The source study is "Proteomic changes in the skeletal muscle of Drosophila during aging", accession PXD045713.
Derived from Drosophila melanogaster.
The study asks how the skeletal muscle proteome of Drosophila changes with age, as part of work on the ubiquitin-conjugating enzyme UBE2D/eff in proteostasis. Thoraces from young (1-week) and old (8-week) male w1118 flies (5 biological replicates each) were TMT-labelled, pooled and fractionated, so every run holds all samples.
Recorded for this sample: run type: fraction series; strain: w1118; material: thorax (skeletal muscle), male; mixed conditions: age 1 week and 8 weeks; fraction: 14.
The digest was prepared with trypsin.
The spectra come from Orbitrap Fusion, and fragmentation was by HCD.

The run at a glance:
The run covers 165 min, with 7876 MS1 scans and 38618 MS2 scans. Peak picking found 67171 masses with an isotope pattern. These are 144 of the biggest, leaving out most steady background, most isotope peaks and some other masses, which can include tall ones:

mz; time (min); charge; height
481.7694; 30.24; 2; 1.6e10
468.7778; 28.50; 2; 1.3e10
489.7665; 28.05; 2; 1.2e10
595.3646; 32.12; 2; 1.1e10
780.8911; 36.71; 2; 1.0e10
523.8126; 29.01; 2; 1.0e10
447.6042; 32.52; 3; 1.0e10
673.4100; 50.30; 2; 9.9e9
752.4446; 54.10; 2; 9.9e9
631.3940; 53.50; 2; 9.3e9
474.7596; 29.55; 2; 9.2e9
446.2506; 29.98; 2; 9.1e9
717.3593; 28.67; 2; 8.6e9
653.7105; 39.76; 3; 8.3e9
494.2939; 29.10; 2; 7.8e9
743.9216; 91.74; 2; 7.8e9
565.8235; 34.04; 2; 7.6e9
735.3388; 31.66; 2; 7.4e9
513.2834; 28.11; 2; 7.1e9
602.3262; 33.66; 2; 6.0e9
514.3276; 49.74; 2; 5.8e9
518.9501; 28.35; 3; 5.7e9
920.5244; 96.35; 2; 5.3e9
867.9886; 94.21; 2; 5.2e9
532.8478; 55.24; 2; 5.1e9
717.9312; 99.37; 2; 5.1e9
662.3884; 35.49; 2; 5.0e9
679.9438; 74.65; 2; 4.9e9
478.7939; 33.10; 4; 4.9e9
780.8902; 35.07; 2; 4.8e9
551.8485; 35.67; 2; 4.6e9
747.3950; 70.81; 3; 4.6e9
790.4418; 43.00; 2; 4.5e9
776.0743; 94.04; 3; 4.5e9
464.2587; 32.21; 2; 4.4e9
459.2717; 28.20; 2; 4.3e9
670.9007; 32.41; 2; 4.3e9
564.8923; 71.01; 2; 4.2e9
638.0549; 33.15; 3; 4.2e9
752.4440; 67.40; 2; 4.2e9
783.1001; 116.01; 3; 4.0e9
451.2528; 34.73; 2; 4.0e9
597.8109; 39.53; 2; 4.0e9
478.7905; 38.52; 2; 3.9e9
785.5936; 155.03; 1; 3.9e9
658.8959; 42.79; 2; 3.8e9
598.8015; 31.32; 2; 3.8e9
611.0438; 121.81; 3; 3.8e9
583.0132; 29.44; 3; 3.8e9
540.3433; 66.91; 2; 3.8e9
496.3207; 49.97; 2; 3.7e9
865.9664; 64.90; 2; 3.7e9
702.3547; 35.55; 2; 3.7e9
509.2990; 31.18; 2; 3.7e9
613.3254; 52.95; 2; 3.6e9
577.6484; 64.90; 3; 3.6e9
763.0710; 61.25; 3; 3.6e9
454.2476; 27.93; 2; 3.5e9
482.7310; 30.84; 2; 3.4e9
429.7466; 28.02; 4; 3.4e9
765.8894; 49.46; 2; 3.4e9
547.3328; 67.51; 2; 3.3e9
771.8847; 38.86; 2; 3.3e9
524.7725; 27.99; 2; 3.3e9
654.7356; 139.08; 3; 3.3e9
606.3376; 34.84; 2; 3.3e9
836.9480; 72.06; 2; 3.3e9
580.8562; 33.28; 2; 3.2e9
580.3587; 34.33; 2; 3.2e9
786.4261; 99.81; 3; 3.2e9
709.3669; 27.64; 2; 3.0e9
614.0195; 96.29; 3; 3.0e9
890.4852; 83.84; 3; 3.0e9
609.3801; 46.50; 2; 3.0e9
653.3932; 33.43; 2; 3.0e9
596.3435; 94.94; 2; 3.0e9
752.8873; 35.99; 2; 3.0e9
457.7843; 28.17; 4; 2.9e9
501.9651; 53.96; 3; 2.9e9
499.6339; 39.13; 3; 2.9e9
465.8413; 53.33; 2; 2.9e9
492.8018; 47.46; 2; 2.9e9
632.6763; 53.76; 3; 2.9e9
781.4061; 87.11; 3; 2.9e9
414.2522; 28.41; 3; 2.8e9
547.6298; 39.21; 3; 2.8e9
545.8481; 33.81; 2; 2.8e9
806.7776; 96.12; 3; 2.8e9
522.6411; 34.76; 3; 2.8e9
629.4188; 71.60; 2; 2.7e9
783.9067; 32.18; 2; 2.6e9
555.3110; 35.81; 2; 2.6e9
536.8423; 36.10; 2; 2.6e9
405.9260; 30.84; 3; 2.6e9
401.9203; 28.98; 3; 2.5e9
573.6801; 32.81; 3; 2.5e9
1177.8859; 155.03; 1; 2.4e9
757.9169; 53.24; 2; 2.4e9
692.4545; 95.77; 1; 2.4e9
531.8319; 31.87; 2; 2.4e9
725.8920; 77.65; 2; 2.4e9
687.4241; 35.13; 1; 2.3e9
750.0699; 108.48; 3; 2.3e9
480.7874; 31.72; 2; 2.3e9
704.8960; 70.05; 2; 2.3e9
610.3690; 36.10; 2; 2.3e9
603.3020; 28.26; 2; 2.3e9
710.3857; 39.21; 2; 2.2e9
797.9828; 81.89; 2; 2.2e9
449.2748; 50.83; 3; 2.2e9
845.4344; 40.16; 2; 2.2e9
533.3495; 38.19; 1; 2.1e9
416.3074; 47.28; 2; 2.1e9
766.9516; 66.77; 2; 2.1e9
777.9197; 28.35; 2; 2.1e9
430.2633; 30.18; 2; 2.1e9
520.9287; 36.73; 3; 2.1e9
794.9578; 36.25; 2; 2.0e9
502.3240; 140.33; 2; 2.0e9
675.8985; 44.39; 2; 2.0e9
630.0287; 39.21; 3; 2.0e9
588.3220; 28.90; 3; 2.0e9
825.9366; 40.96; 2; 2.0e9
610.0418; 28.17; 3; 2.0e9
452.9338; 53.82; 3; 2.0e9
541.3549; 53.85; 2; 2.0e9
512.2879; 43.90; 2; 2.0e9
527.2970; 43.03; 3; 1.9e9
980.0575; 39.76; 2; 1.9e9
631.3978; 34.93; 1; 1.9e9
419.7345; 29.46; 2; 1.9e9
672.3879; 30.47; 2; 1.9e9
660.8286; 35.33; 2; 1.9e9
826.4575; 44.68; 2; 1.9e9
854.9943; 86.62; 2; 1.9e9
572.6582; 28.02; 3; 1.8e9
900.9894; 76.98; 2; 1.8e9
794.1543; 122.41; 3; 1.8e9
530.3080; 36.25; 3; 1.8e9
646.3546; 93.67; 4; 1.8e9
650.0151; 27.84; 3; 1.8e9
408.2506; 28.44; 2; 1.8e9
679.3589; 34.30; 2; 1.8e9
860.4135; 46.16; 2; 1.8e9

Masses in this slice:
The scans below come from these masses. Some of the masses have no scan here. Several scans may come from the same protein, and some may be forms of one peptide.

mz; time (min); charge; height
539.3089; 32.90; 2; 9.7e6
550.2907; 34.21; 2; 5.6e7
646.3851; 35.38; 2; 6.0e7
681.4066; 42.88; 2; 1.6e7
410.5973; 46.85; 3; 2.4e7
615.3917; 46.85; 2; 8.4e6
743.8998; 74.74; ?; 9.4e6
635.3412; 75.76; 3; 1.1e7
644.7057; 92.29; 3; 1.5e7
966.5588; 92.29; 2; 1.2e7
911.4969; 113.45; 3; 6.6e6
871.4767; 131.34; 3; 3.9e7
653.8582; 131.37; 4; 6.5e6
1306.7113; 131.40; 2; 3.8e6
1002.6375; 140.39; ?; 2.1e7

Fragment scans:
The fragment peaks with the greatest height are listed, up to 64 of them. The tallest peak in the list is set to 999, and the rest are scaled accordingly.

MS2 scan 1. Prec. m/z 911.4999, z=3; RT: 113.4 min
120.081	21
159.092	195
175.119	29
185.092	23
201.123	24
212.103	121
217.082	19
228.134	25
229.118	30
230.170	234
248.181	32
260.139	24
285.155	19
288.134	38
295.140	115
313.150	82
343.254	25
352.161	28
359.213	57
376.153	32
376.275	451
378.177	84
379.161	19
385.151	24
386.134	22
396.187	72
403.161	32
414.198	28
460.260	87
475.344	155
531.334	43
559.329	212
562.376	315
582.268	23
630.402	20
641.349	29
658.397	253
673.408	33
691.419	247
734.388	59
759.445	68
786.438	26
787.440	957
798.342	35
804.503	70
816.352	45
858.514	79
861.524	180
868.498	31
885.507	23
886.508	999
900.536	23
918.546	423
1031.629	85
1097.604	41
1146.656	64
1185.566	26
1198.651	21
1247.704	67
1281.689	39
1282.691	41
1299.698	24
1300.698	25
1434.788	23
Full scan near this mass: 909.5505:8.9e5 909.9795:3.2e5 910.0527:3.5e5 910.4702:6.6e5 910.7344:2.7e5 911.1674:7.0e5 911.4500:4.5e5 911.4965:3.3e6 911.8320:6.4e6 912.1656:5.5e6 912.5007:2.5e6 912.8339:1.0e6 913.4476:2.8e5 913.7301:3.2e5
Match: [+229.1629]-ETVVEVPNTTWTDIGGLESVK[+229.1629]
P(correct): 99%
Competing matches: none found
Protein: Transitional endoplasmic reticulum ATPase TER94 (TER94, Q7KN62)
Ion assignments:
b6+: 886.508
b5+: 787.440
y1+: 376.275
y7+: 918.546
y3+: 562.376
b4+: 658.397
y4+: 691.419
cleaved tag: 230.170
b3+: 559.329
W immonium: 159.092
y6+: 861.524
y2+: 475.344
int(PN): 212.103
int(PNT-H2O): 295.140
b2+: 460.260
y8+: 1031.629
int(PNT): 313.150
a6+: 858.514
y5+: 804.503
a5+: 759.445
y10+: 1247.704
y9+: 1146.656
b1+: 359.213
a3+: 531.334
b8+: 1097.604
b10-H2O+ isotope: 1282.691
b10-H2O+: 1281.689
int(TW): 288.134
y4-H2O+: 673.408
int(WTD): 403.161
b6-H2O+: 868.498
int(VE): 229.118
int(PNTT): 414.198
b10+ isotope: 1300.698
int(IGG): 228.134
b10+: 1299.698
int(TW-CO): 260.139
int(TV): 201.123
int(WTD-H2O): 385.151
y7-H2O+: 900.536
b9+: 1198.651
a4+: 630.402
int(TD): 217.082

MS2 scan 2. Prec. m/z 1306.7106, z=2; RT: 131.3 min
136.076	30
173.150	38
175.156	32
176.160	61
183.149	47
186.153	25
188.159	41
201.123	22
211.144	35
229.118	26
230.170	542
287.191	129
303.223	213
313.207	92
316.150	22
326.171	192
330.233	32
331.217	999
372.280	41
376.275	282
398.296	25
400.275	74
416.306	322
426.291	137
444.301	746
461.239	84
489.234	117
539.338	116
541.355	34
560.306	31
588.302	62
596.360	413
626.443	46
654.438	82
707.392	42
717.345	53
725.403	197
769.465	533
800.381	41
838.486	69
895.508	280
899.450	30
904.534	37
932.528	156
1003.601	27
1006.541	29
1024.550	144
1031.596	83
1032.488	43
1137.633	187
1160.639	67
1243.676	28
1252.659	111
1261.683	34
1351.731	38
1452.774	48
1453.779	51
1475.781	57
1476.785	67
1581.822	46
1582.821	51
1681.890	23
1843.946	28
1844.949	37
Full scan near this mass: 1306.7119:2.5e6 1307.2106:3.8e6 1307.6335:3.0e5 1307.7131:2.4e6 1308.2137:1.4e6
Match: [+229.1629]-TIPLDYVETVDIEGLEGYK[+229.1629]
P(correct): 99%
Competing matches: none found
Protein: RH25769p (santa-maria-RA, C9QPI3)
Ion assignments:
b1+: 331.217
b2+: 444.301
cleaved tag: 230.170
b5+: 769.465
y3+: 596.360
a2+: 416.306
y1+: 376.275
y6+: 895.508
a1+: 303.223
y4+: 725.403
int(PLD): 326.171
y8+: 1137.633
b6+: 932.528
y7+: 1024.550
b2-H2O+: 426.291
int(PLDY): 489.234
y2+: 539.338
y9+: 1252.659
b7+: 1031.596
b4+: 654.438
y5+: 838.486
b8+: 1160.639
b11+ isotope: 1476.785
int(PLDYV): 588.302
b11+: 1475.781
int(PLDYVE): 717.345
y12+ isotope: 1582.821
y11+ isotope: 1453.779
y11+: 1452.774
int(IP-CO): 183.149
y12+: 1581.822
a4+: 626.443
y4-H2O+: 707.392
y10+: 1351.731
a6+: 904.534
y14+ isotope: 1844.949
int(IP): 211.144
b9+: 1261.683
b3+: 541.355
Y immonium: 136.076
y7-H2O+: 1006.541
y14+: 1843.946
b9-H2O+: 1243.676
a7+: 1003.601
int(LD): 229.118
int(TV): 201.123
int(TVD): 316.150

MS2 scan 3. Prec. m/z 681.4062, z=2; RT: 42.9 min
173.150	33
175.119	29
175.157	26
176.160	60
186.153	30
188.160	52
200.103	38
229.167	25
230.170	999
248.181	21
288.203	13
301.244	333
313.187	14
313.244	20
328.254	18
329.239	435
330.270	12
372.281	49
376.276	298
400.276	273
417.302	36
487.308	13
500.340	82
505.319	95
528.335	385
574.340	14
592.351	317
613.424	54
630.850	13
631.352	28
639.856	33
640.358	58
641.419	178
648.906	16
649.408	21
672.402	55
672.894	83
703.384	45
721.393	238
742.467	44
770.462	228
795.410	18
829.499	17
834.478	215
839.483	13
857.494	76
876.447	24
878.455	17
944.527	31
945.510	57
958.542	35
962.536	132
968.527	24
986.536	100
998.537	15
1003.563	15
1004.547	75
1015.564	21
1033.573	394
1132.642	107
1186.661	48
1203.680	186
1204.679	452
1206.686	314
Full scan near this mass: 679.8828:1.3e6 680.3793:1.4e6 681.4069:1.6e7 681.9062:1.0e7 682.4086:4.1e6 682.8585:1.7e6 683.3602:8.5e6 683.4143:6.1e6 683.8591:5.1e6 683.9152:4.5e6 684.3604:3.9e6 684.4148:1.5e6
Match: [+229.1629]-VAQLESEK[+229.1629]
P(correct): 99%
Competing matches: none found
Protein: RILP-like protein homolog (Rilpl, O76878)
Ion assignments:
cleaved tag: 230.170
b1+: 329.239
y7+: 1033.573
b3+: 528.335
a1+: 301.244
y3+: 592.351
y1+: 376.276
b2+: 400.276
y4+: 721.393
b5+: 770.462
y5+: 834.478
b4+: 641.419
y6+: 962.536
b7+: 986.536
y2+: 505.319
parent-NH3++: 672.894
a3+: 500.340
b6+: 857.494
y6-NH3+: 945.510
parent-H2O++: 672.402
a4+: 613.424
a2+: 372.281
y4-H2O+: 703.384
a5+: 742.467
int(AQ): 200.103
a7+: 958.542
y6-H2O+: 944.527
b7-H2O+: 968.527
y7-H2O+: 1015.564
a6+: 829.499
y3-H2O+: 574.340
int(AQL): 313.187
b6-H2O+: 839.483
y2-H2O+: 487.308

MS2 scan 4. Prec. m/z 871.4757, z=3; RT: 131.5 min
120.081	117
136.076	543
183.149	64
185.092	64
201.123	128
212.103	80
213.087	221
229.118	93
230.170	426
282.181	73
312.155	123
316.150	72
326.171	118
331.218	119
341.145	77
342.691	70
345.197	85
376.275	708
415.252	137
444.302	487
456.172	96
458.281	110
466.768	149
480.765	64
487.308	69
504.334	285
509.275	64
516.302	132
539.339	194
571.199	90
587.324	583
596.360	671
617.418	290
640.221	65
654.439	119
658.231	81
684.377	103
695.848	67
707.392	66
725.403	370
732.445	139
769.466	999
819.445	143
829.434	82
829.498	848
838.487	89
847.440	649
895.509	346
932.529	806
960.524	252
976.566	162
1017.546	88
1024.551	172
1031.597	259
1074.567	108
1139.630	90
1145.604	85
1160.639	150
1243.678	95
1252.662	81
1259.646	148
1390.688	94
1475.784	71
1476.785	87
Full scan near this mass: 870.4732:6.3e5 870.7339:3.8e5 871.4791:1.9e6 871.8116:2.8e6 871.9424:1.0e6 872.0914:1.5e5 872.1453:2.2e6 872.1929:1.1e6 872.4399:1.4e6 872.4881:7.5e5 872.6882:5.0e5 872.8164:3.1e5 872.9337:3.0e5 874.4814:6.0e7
Same neutral mass as scan 2, in a different charge state and at about the same time. Recurring here: scan 2's y1+, y2+, y3+, y4+, y5+, y6+, y7+ and y9+.
Match: [+229.1629]-TIPLDYVETVDIEGLEGYK[+229.1629]
P(correct): 99%
Competing matches: none found
Protein: RH25769p (santa-maria-RA, C9QPI3)
Ion assignments:
b5+: 769.466
b6+: 932.529
y1+: 376.275
y3+: 596.360
Y immonium: 136.076
b2+: 444.302
cleaved tag: 230.170
y4+: 725.403
y6+: 895.509
b7+: 1031.597
y2+: 539.339
y7+: 1024.551
b8+: 1160.639
int(TV): 201.123
b1+: 331.218
b4+: 654.439
int(PLD): 326.171
b9-H2O+: 1243.678
int(LD): 229.118
y5+: 838.487
b11+ isotope: 1476.785
y9+: 1252.662
int(TVD): 316.150
b11+: 1475.784
y4-H2O+: 707.392

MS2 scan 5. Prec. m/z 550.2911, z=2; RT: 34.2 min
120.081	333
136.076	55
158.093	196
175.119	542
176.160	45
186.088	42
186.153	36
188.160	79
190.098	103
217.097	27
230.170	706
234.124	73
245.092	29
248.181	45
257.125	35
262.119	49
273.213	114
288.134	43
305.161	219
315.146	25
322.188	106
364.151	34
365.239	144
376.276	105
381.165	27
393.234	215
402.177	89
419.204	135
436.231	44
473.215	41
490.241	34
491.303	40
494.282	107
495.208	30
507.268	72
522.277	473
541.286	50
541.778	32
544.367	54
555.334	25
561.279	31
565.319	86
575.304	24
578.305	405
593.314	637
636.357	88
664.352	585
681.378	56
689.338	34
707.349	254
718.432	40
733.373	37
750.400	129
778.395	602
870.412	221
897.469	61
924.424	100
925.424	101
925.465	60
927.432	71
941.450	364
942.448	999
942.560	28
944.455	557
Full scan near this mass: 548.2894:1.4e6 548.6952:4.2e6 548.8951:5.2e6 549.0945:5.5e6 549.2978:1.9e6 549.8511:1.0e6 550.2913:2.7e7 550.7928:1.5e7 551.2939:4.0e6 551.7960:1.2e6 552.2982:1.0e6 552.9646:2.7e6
Match: [+229.1629]-YEAANFR
P(correct): 99%
Competing matches: none found
Protein: Proteasome subunit alpha type-6 (Prosalpha1, Q9XZJ4)
Ion assignments:
cleaved tag: 230.170
b3+: 593.314
b5+: 778.395
b4+: 664.352
y1+: 175.119
b2+: 522.277
y5+: 578.305
F immonium: 120.081
y6+: 707.349
y2-NH3+: 305.161
b1+: 393.234
y1-NH3+: 158.093
a1+: 365.239
y3-NH3+: 419.204
a5+: 750.400
a2+: 494.282
y2+: 322.188
a4+: 636.357
a3+: 565.319
int(NF-CO): 234.124
y4+: 507.268
a6+: 897.469
b6+: 925.465
Y immonium: 136.076
parent-H2O++: 541.286
int(NF): 262.119
y3+: 436.231
int(AN): 186.088
int(AAN): 257.125
y6-H2O+: 689.338
y4-NH3+: 490.241
parent-NH3++: 541.778
y5-NH3+: 561.279
b3-H2O+: 575.304

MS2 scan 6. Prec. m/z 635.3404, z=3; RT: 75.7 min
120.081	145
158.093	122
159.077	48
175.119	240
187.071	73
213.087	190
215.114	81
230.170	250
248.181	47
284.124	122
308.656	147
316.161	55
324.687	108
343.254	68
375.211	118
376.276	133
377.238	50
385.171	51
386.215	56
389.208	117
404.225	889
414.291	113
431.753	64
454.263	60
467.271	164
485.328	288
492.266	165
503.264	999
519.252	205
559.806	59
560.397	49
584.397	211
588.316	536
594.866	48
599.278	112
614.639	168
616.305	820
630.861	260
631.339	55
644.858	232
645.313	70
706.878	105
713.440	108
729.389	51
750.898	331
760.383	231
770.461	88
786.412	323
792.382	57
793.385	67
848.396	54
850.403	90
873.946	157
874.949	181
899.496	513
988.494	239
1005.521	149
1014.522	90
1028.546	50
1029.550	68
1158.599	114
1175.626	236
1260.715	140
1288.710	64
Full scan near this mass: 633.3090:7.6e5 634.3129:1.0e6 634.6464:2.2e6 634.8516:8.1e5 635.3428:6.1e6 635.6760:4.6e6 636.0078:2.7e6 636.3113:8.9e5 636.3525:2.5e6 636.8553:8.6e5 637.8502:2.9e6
Match: [+229.1629]-FDREIDIGIPDATGR
P(correct): 99%
Competing matches: none found
Protein: Transitional endoplasmic reticulum ATPase TER94 (TER94, Q7KN62)
Ion assignments:
b6++: 503.264
y4+: 404.225
y6+: 616.305
b8++: 588.316
y9+: 899.496
b11++: 750.898
y8+: 786.412
cleaved tag: 230.170
y1+: 175.119
b6-NH3+: 988.494
b8+: 1175.626
b9++: 644.858
b4-NH3+: 760.383
y5+: 519.252
int(PD): 213.087
b2+: 492.266
b6+: 1005.521
y6++: 308.656
F immonium: 120.081
a9+: 1260.715
int(PDA): 284.124
y1-NH3+: 158.093
b4++: 389.208
b8-NH3+: 1158.599
y6-NH3+: 599.278
b3++: 324.687
y13++: 706.878
y10+: 1014.522
y2-NH3+: 215.114
int(DA): 187.071
b9+: 1288.710
b7++: 559.806
y4-H2O+: 386.215
y3-NH3+: 316.161
b3-NH3+: 631.339
int(PDAT): 385.171
y7+: 729.389
b1+: 377.238
int(TG): 159.077

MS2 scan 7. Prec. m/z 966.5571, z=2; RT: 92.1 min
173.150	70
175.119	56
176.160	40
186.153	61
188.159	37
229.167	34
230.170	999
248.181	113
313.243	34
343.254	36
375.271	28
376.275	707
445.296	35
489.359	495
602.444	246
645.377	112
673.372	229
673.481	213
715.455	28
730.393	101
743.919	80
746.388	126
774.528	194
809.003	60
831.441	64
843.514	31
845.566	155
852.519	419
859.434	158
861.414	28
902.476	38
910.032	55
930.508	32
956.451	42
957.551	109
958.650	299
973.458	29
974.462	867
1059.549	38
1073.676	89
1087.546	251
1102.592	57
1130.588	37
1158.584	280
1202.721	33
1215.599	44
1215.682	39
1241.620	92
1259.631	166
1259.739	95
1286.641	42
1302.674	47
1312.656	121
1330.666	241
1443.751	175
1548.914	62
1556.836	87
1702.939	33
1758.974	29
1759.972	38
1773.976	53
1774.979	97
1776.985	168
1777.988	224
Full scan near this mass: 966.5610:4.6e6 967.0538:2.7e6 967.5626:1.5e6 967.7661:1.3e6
Match: [+42.0106]-ADSK[+229.1629]GEDLATAILK[+229.1629]
P(correct): 99%
Competing matches: none found
Protein: Transitional endoplasmic reticulum ATPase TER94 (TER94, Q7KN62)
Ion assignments:
cleaved tag: 230.170
b7+: 974.462
y1+: 376.275
y2+: 489.359
y12++: 852.519
y7+: 958.650
b9+: 1158.584
b8+: 1087.546
y3+: 602.444
b11+: 1330.666
b4+: 673.372
y4+: 673.481
y5+: 774.528
b12+: 1443.751
b10+: 1259.631
b6+: 859.434
y6+: 845.566
b11-H2O+: 1312.656
a4+: 645.377
parent-H2O++: 957.551
b5+: 730.393
y10+: 1259.739
b10-H2O+: 1241.620
y8+: 1073.676
b13+: 1556.836
a6+: 831.441
y11++: 809.003
y13++: 910.032
a11+: 1302.674
b7-H2O+: 956.451
a8+: 1059.549
a9+: 1130.588
int(SK[+229.1629]): 445.296
y9+: 1202.721
y12-H2O++: 843.514

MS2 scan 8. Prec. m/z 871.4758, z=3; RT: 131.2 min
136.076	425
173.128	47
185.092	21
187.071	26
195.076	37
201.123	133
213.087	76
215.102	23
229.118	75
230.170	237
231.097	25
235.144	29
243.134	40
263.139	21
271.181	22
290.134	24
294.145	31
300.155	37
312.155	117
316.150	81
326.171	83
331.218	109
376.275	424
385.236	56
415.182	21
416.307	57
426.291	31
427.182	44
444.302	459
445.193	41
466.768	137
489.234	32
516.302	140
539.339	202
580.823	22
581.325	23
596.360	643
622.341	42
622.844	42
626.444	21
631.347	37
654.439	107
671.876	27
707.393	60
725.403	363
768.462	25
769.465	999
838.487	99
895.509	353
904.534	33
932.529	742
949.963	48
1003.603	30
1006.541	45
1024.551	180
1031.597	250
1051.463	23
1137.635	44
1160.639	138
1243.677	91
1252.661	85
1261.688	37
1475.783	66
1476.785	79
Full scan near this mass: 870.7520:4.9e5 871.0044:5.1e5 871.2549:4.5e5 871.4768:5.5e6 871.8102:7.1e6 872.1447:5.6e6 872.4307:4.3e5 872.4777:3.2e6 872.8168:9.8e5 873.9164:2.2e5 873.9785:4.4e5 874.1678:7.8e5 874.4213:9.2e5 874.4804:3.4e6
The same precursor as scan 4 and at about the same time. Shared peaks include scan 4's y1+, y2+, y3+, y4+, y5+, y6+, y7+ and y9+.
Match: [+229.1629]-TIPLDYVETVDIEGLEGYK[+229.1629]
P(correct): 99%
Competing matches: none found
Protein: RH25769p (santa-maria-RA, C9QPI3)
Ion assignments:
b5+: 769.465
b6+: 932.529
y3+: 596.360
b2+: 444.302
Y immonium: 136.076
y1+: 376.275
y4+: 725.403
y6+: 895.509
b7+: 1031.597
cleaved tag: 230.170
y2+: 539.339
y7+: 1024.551
b8+: 1160.639
int(TV): 201.123
b1+: 331.218
b4+: 654.439
y5+: 838.487
b9-H2O+: 1243.677
y9+: 1252.661
int(PLD): 326.171
int(TVD): 316.150
b11+ isotope: 1476.785
int(ET-H2O): 213.087
int(LD): 229.118
b11+: 1475.783
y4-H2O+: 707.393
a2+: 416.307
int(TV-CO): 173.128
y7-H2O+: 1006.541
y8+: 1137.635
int(ETVD): 445.193
int(IE): 243.134
int(IEG): 300.155
b9+: 1261.688
a6+: 904.534
int(PLDY): 489.234
b2-H2O+: 426.291
a7+: 1003.603
int(YV-CO): 235.144
int(EG): 187.071
int(ET): 231.097
int(VD): 215.102
a4+: 626.444
int(DIEG): 415.182
int(YV): 263.139

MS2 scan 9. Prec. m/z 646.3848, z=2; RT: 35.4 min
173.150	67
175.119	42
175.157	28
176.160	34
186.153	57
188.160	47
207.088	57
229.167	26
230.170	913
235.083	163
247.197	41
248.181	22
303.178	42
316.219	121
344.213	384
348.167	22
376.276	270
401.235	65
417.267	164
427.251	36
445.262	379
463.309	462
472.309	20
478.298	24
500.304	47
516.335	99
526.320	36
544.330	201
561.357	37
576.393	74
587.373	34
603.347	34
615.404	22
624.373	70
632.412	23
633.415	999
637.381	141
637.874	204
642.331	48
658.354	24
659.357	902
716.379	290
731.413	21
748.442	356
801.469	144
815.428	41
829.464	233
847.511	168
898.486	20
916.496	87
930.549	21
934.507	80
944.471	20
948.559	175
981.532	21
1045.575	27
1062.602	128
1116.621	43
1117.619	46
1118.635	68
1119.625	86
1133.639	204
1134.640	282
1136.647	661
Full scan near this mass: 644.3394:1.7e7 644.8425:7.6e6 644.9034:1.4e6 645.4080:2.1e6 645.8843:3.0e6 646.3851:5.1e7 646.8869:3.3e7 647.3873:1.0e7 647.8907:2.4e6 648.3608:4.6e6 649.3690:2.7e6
Match: [+229.1629]-NTVDGISK[+229.1629]
P(correct): 99%
Competing matches: none found
Protein: Otopetrin-like a, isoform C (OtopLa, E1JJE6)
Ion assignments:
y4+: 633.415
cleaved tag: 230.170
b4+: 659.357
y2+: 463.309
b1+: 344.213
b2+: 445.262
y5+: 748.442
b5+: 716.379
y1+: 376.276
b6+: 829.464
parent-NH3++: 637.874
b3+: 544.330
y7+: 948.559
y6+: 847.511
a2+: 417.267
a6+: 801.469
parent-H2O++: 637.381
a1+: 316.219
a3+: 516.335
b7+: 916.496
y3+: 576.393
b4-NH3+: 642.331
b3-H2O+: 526.320
b2-H2O+: 427.251
y4-H2O+: 615.404
y7-H2O+: 930.549
y5-NH3+: 731.413
b7-H2O+: 898.486

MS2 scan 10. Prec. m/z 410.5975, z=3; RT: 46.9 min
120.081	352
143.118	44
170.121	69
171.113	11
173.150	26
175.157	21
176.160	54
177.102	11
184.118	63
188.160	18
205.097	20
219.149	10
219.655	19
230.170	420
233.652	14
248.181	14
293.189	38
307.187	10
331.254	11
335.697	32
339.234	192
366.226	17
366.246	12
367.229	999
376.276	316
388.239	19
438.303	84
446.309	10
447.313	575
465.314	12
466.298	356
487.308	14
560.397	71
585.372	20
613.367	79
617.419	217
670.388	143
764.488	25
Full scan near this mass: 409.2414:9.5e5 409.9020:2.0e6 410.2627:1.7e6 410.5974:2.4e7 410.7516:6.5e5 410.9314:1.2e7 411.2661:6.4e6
Match: [+229.1629]-HVFGLAK[+229.1629]
P(correct): 99%
Competing matches: none found
Protein: Molybdenum cofactor sulfurase (mal, Q9VRA2)
Ion assignments:
b1+: 367.229
y2+: 447.313
cleaved tag: 230.170
b2+: 466.298
F immonium: 120.081
y1+: 376.276
y4+: 617.419
a1+: 339.234
b4+: 670.388
a2+: 438.303
b3+: 613.367
y3+: 560.397
b1++: 184.118
int(GL-CO): 143.118
b4++: 335.697
y5+: 764.488
int(FG): 205.097
a3+: 585.372
b2++: 233.652
int(FG-CO): 177.102
int(GL): 171.113
b3++: 307.187

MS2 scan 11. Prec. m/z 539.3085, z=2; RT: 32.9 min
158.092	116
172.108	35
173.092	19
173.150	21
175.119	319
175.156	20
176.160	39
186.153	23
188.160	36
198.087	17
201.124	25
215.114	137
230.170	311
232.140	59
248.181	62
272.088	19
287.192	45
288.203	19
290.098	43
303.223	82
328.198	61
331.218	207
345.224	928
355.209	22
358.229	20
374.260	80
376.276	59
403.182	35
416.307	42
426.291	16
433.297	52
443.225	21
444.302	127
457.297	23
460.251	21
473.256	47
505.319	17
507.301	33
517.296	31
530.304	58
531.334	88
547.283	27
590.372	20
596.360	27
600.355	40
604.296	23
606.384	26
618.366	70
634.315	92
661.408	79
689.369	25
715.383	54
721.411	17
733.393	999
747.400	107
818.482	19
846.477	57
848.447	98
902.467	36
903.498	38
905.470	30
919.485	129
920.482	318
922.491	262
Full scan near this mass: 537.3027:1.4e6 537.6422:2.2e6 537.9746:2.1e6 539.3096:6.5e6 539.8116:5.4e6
Match: [+229.1629]-TISSDIGR
P(correct): 99%
Competing matches: none found
Protein: Nuclear pore complex protein Nup58 (Nup58, Q9VDV3)
Ion assignments:
b5+: 733.393
y3+: 345.224
y1+: 175.119
cleaved tag: 230.170
b1+: 331.218
y2-NH3+: 215.114
b2+: 444.302
y1-NH3+: 158.092
y7+: 747.400
y6+: 634.315
b3+: 531.334
a1+: 303.223
b4+: 618.366
y3-NH3+: 328.198
y2+: 232.140
parent-H2O++: 530.304
b6+: 846.477
b5-H2O+: 715.383
int(SSD): 290.098
a2+: 416.307
b4-H2O+: 600.355
b7+: 903.498
int(ISSD): 403.182
y5+: 547.283
int(IS): 201.124
y4+: 460.251
y4-NH3+: 443.225
a4+: 590.372
int(SSD-H2O): 272.088
a6+: 818.482
b2-H2O+: 426.291

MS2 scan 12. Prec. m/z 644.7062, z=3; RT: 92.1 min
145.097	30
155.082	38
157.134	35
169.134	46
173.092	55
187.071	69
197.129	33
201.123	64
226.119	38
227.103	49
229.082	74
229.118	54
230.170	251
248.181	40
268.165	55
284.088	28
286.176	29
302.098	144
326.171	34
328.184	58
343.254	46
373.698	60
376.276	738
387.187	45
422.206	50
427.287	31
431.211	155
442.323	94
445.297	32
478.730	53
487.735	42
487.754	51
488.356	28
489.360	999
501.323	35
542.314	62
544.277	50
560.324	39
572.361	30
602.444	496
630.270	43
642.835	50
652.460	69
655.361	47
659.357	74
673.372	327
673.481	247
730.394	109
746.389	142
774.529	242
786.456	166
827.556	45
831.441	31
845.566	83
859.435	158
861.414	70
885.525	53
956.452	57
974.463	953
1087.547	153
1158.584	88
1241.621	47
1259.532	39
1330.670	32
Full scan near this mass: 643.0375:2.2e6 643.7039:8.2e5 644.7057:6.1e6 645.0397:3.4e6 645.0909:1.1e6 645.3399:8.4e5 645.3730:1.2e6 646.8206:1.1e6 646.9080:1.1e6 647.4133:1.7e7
Same neutral mass as scan 7, in a different charge state and at about the same time. Recurring here: that scan's b9+, b11+, y1+, y2+, y3+, y4+, y5+ and y6+.
Match: [+42.0106]-ADSK[+229.1629]GEDLATAILK[+229.1629]
P(correct): 99%
Competing matches: none found
Protein: Transitional endoplasmic reticulum ATPase TER94 (TER94, Q7KN62)
Ion assignments:
y2+: 489.360
b7+: 974.463
y1+: 376.276
y3+: 602.444
b4+: 673.372
cleaved tag: 230.170
y4+: 673.481
y5+: 774.529
b6+: 859.435
b8+: 1087.547
int(GED): 302.098
b5+: 730.394
b9+: 1158.584
y6+: 845.566
b2+: 229.082
int(K[+229.1629]GED): 659.357
int(GE): 187.071
int(DL-CO): 201.123
int(DSK[+229.1629]-H2O): 542.314
b4-H2O++: 328.184
b7-H2O+: 956.452
int(LAT-H2O): 268.165
int(AT): 173.092
int(DL): 229.118
b7-H2O++: 478.730
b8++: 544.277
b10-H2O+: 1241.621
b4-H2O+: 655.361
y6-H2O+: 827.556
b7++: 487.735
int(DSK[+229.1629]): 560.324
int(AT-H2O): 155.082
int(SK[+229.1629]): 445.297
b11+: 1330.670
a6+: 831.441
int(SK[+229.1629]-H2O): 427.287
int(AT-CO): 145.097
int(LAT): 286.176
int(GED-H2O): 284.088

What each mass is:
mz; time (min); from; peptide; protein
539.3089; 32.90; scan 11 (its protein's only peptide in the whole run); [+229.1629]-TISSDIGR; Nup58 (rests on one peptide)
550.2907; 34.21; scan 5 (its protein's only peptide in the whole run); [+229.1629]-YEAANFR; Prosalpha1 (rests on one peptide)
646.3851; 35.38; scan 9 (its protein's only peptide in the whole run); [+229.1629]-NTVDGISK[+229.1629]; OtopLa (rests on one peptide)
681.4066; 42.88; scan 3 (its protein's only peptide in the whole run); [+229.1629]-VAQLESEK[+229.1629]; Rilpl (rests on one peptide)
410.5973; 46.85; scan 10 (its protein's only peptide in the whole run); [+229.1629]-HVFGLAK[+229.1629]; mal (rests on one peptide)
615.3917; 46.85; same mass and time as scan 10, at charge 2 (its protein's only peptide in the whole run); [+229.1629]-HVFGLAK[+229.1629]; mal (rests on one peptide)
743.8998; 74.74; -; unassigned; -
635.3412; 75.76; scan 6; [+229.1629]-FDREIDIGIPDATGR; TER94
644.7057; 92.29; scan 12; [+42.0106]-ADSK[+229.1629]GEDLATAILK[+229.1629]; TER94
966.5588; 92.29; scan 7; [+42.0106]-ADSK[+229.1629]GEDLATAILK[+229.1629]; TER94
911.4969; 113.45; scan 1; [+229.1629]-ETVVEVPNTTWTDIGGLESVK[+229.1629]; TER94
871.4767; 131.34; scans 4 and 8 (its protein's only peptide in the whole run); [+229.1629]-TIPLDYVETVDIEGLEGYK[+229.1629]; santa-maria-RA (rests on one peptide)
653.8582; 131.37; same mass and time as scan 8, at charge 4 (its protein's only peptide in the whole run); [+229.1629]-TIPLDYVETVDIEGLEGYK[+229.1629]; santa-maria-RA (rests on one peptide)
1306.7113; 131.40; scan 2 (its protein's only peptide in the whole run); [+229.1629]-TIPLDYVETVDIEGLEGYK[+229.1629]; santa-maria-RA (rests on one peptide)
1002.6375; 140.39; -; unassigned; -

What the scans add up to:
- Scans 1, 6, 7 and 12: 3 peptides of Transitional endoplasmic reticulum ATPase TER94 (TER94, Q7KN62). These scans cover residues 2-15, 360-374 and 463-483 of its 801 residues.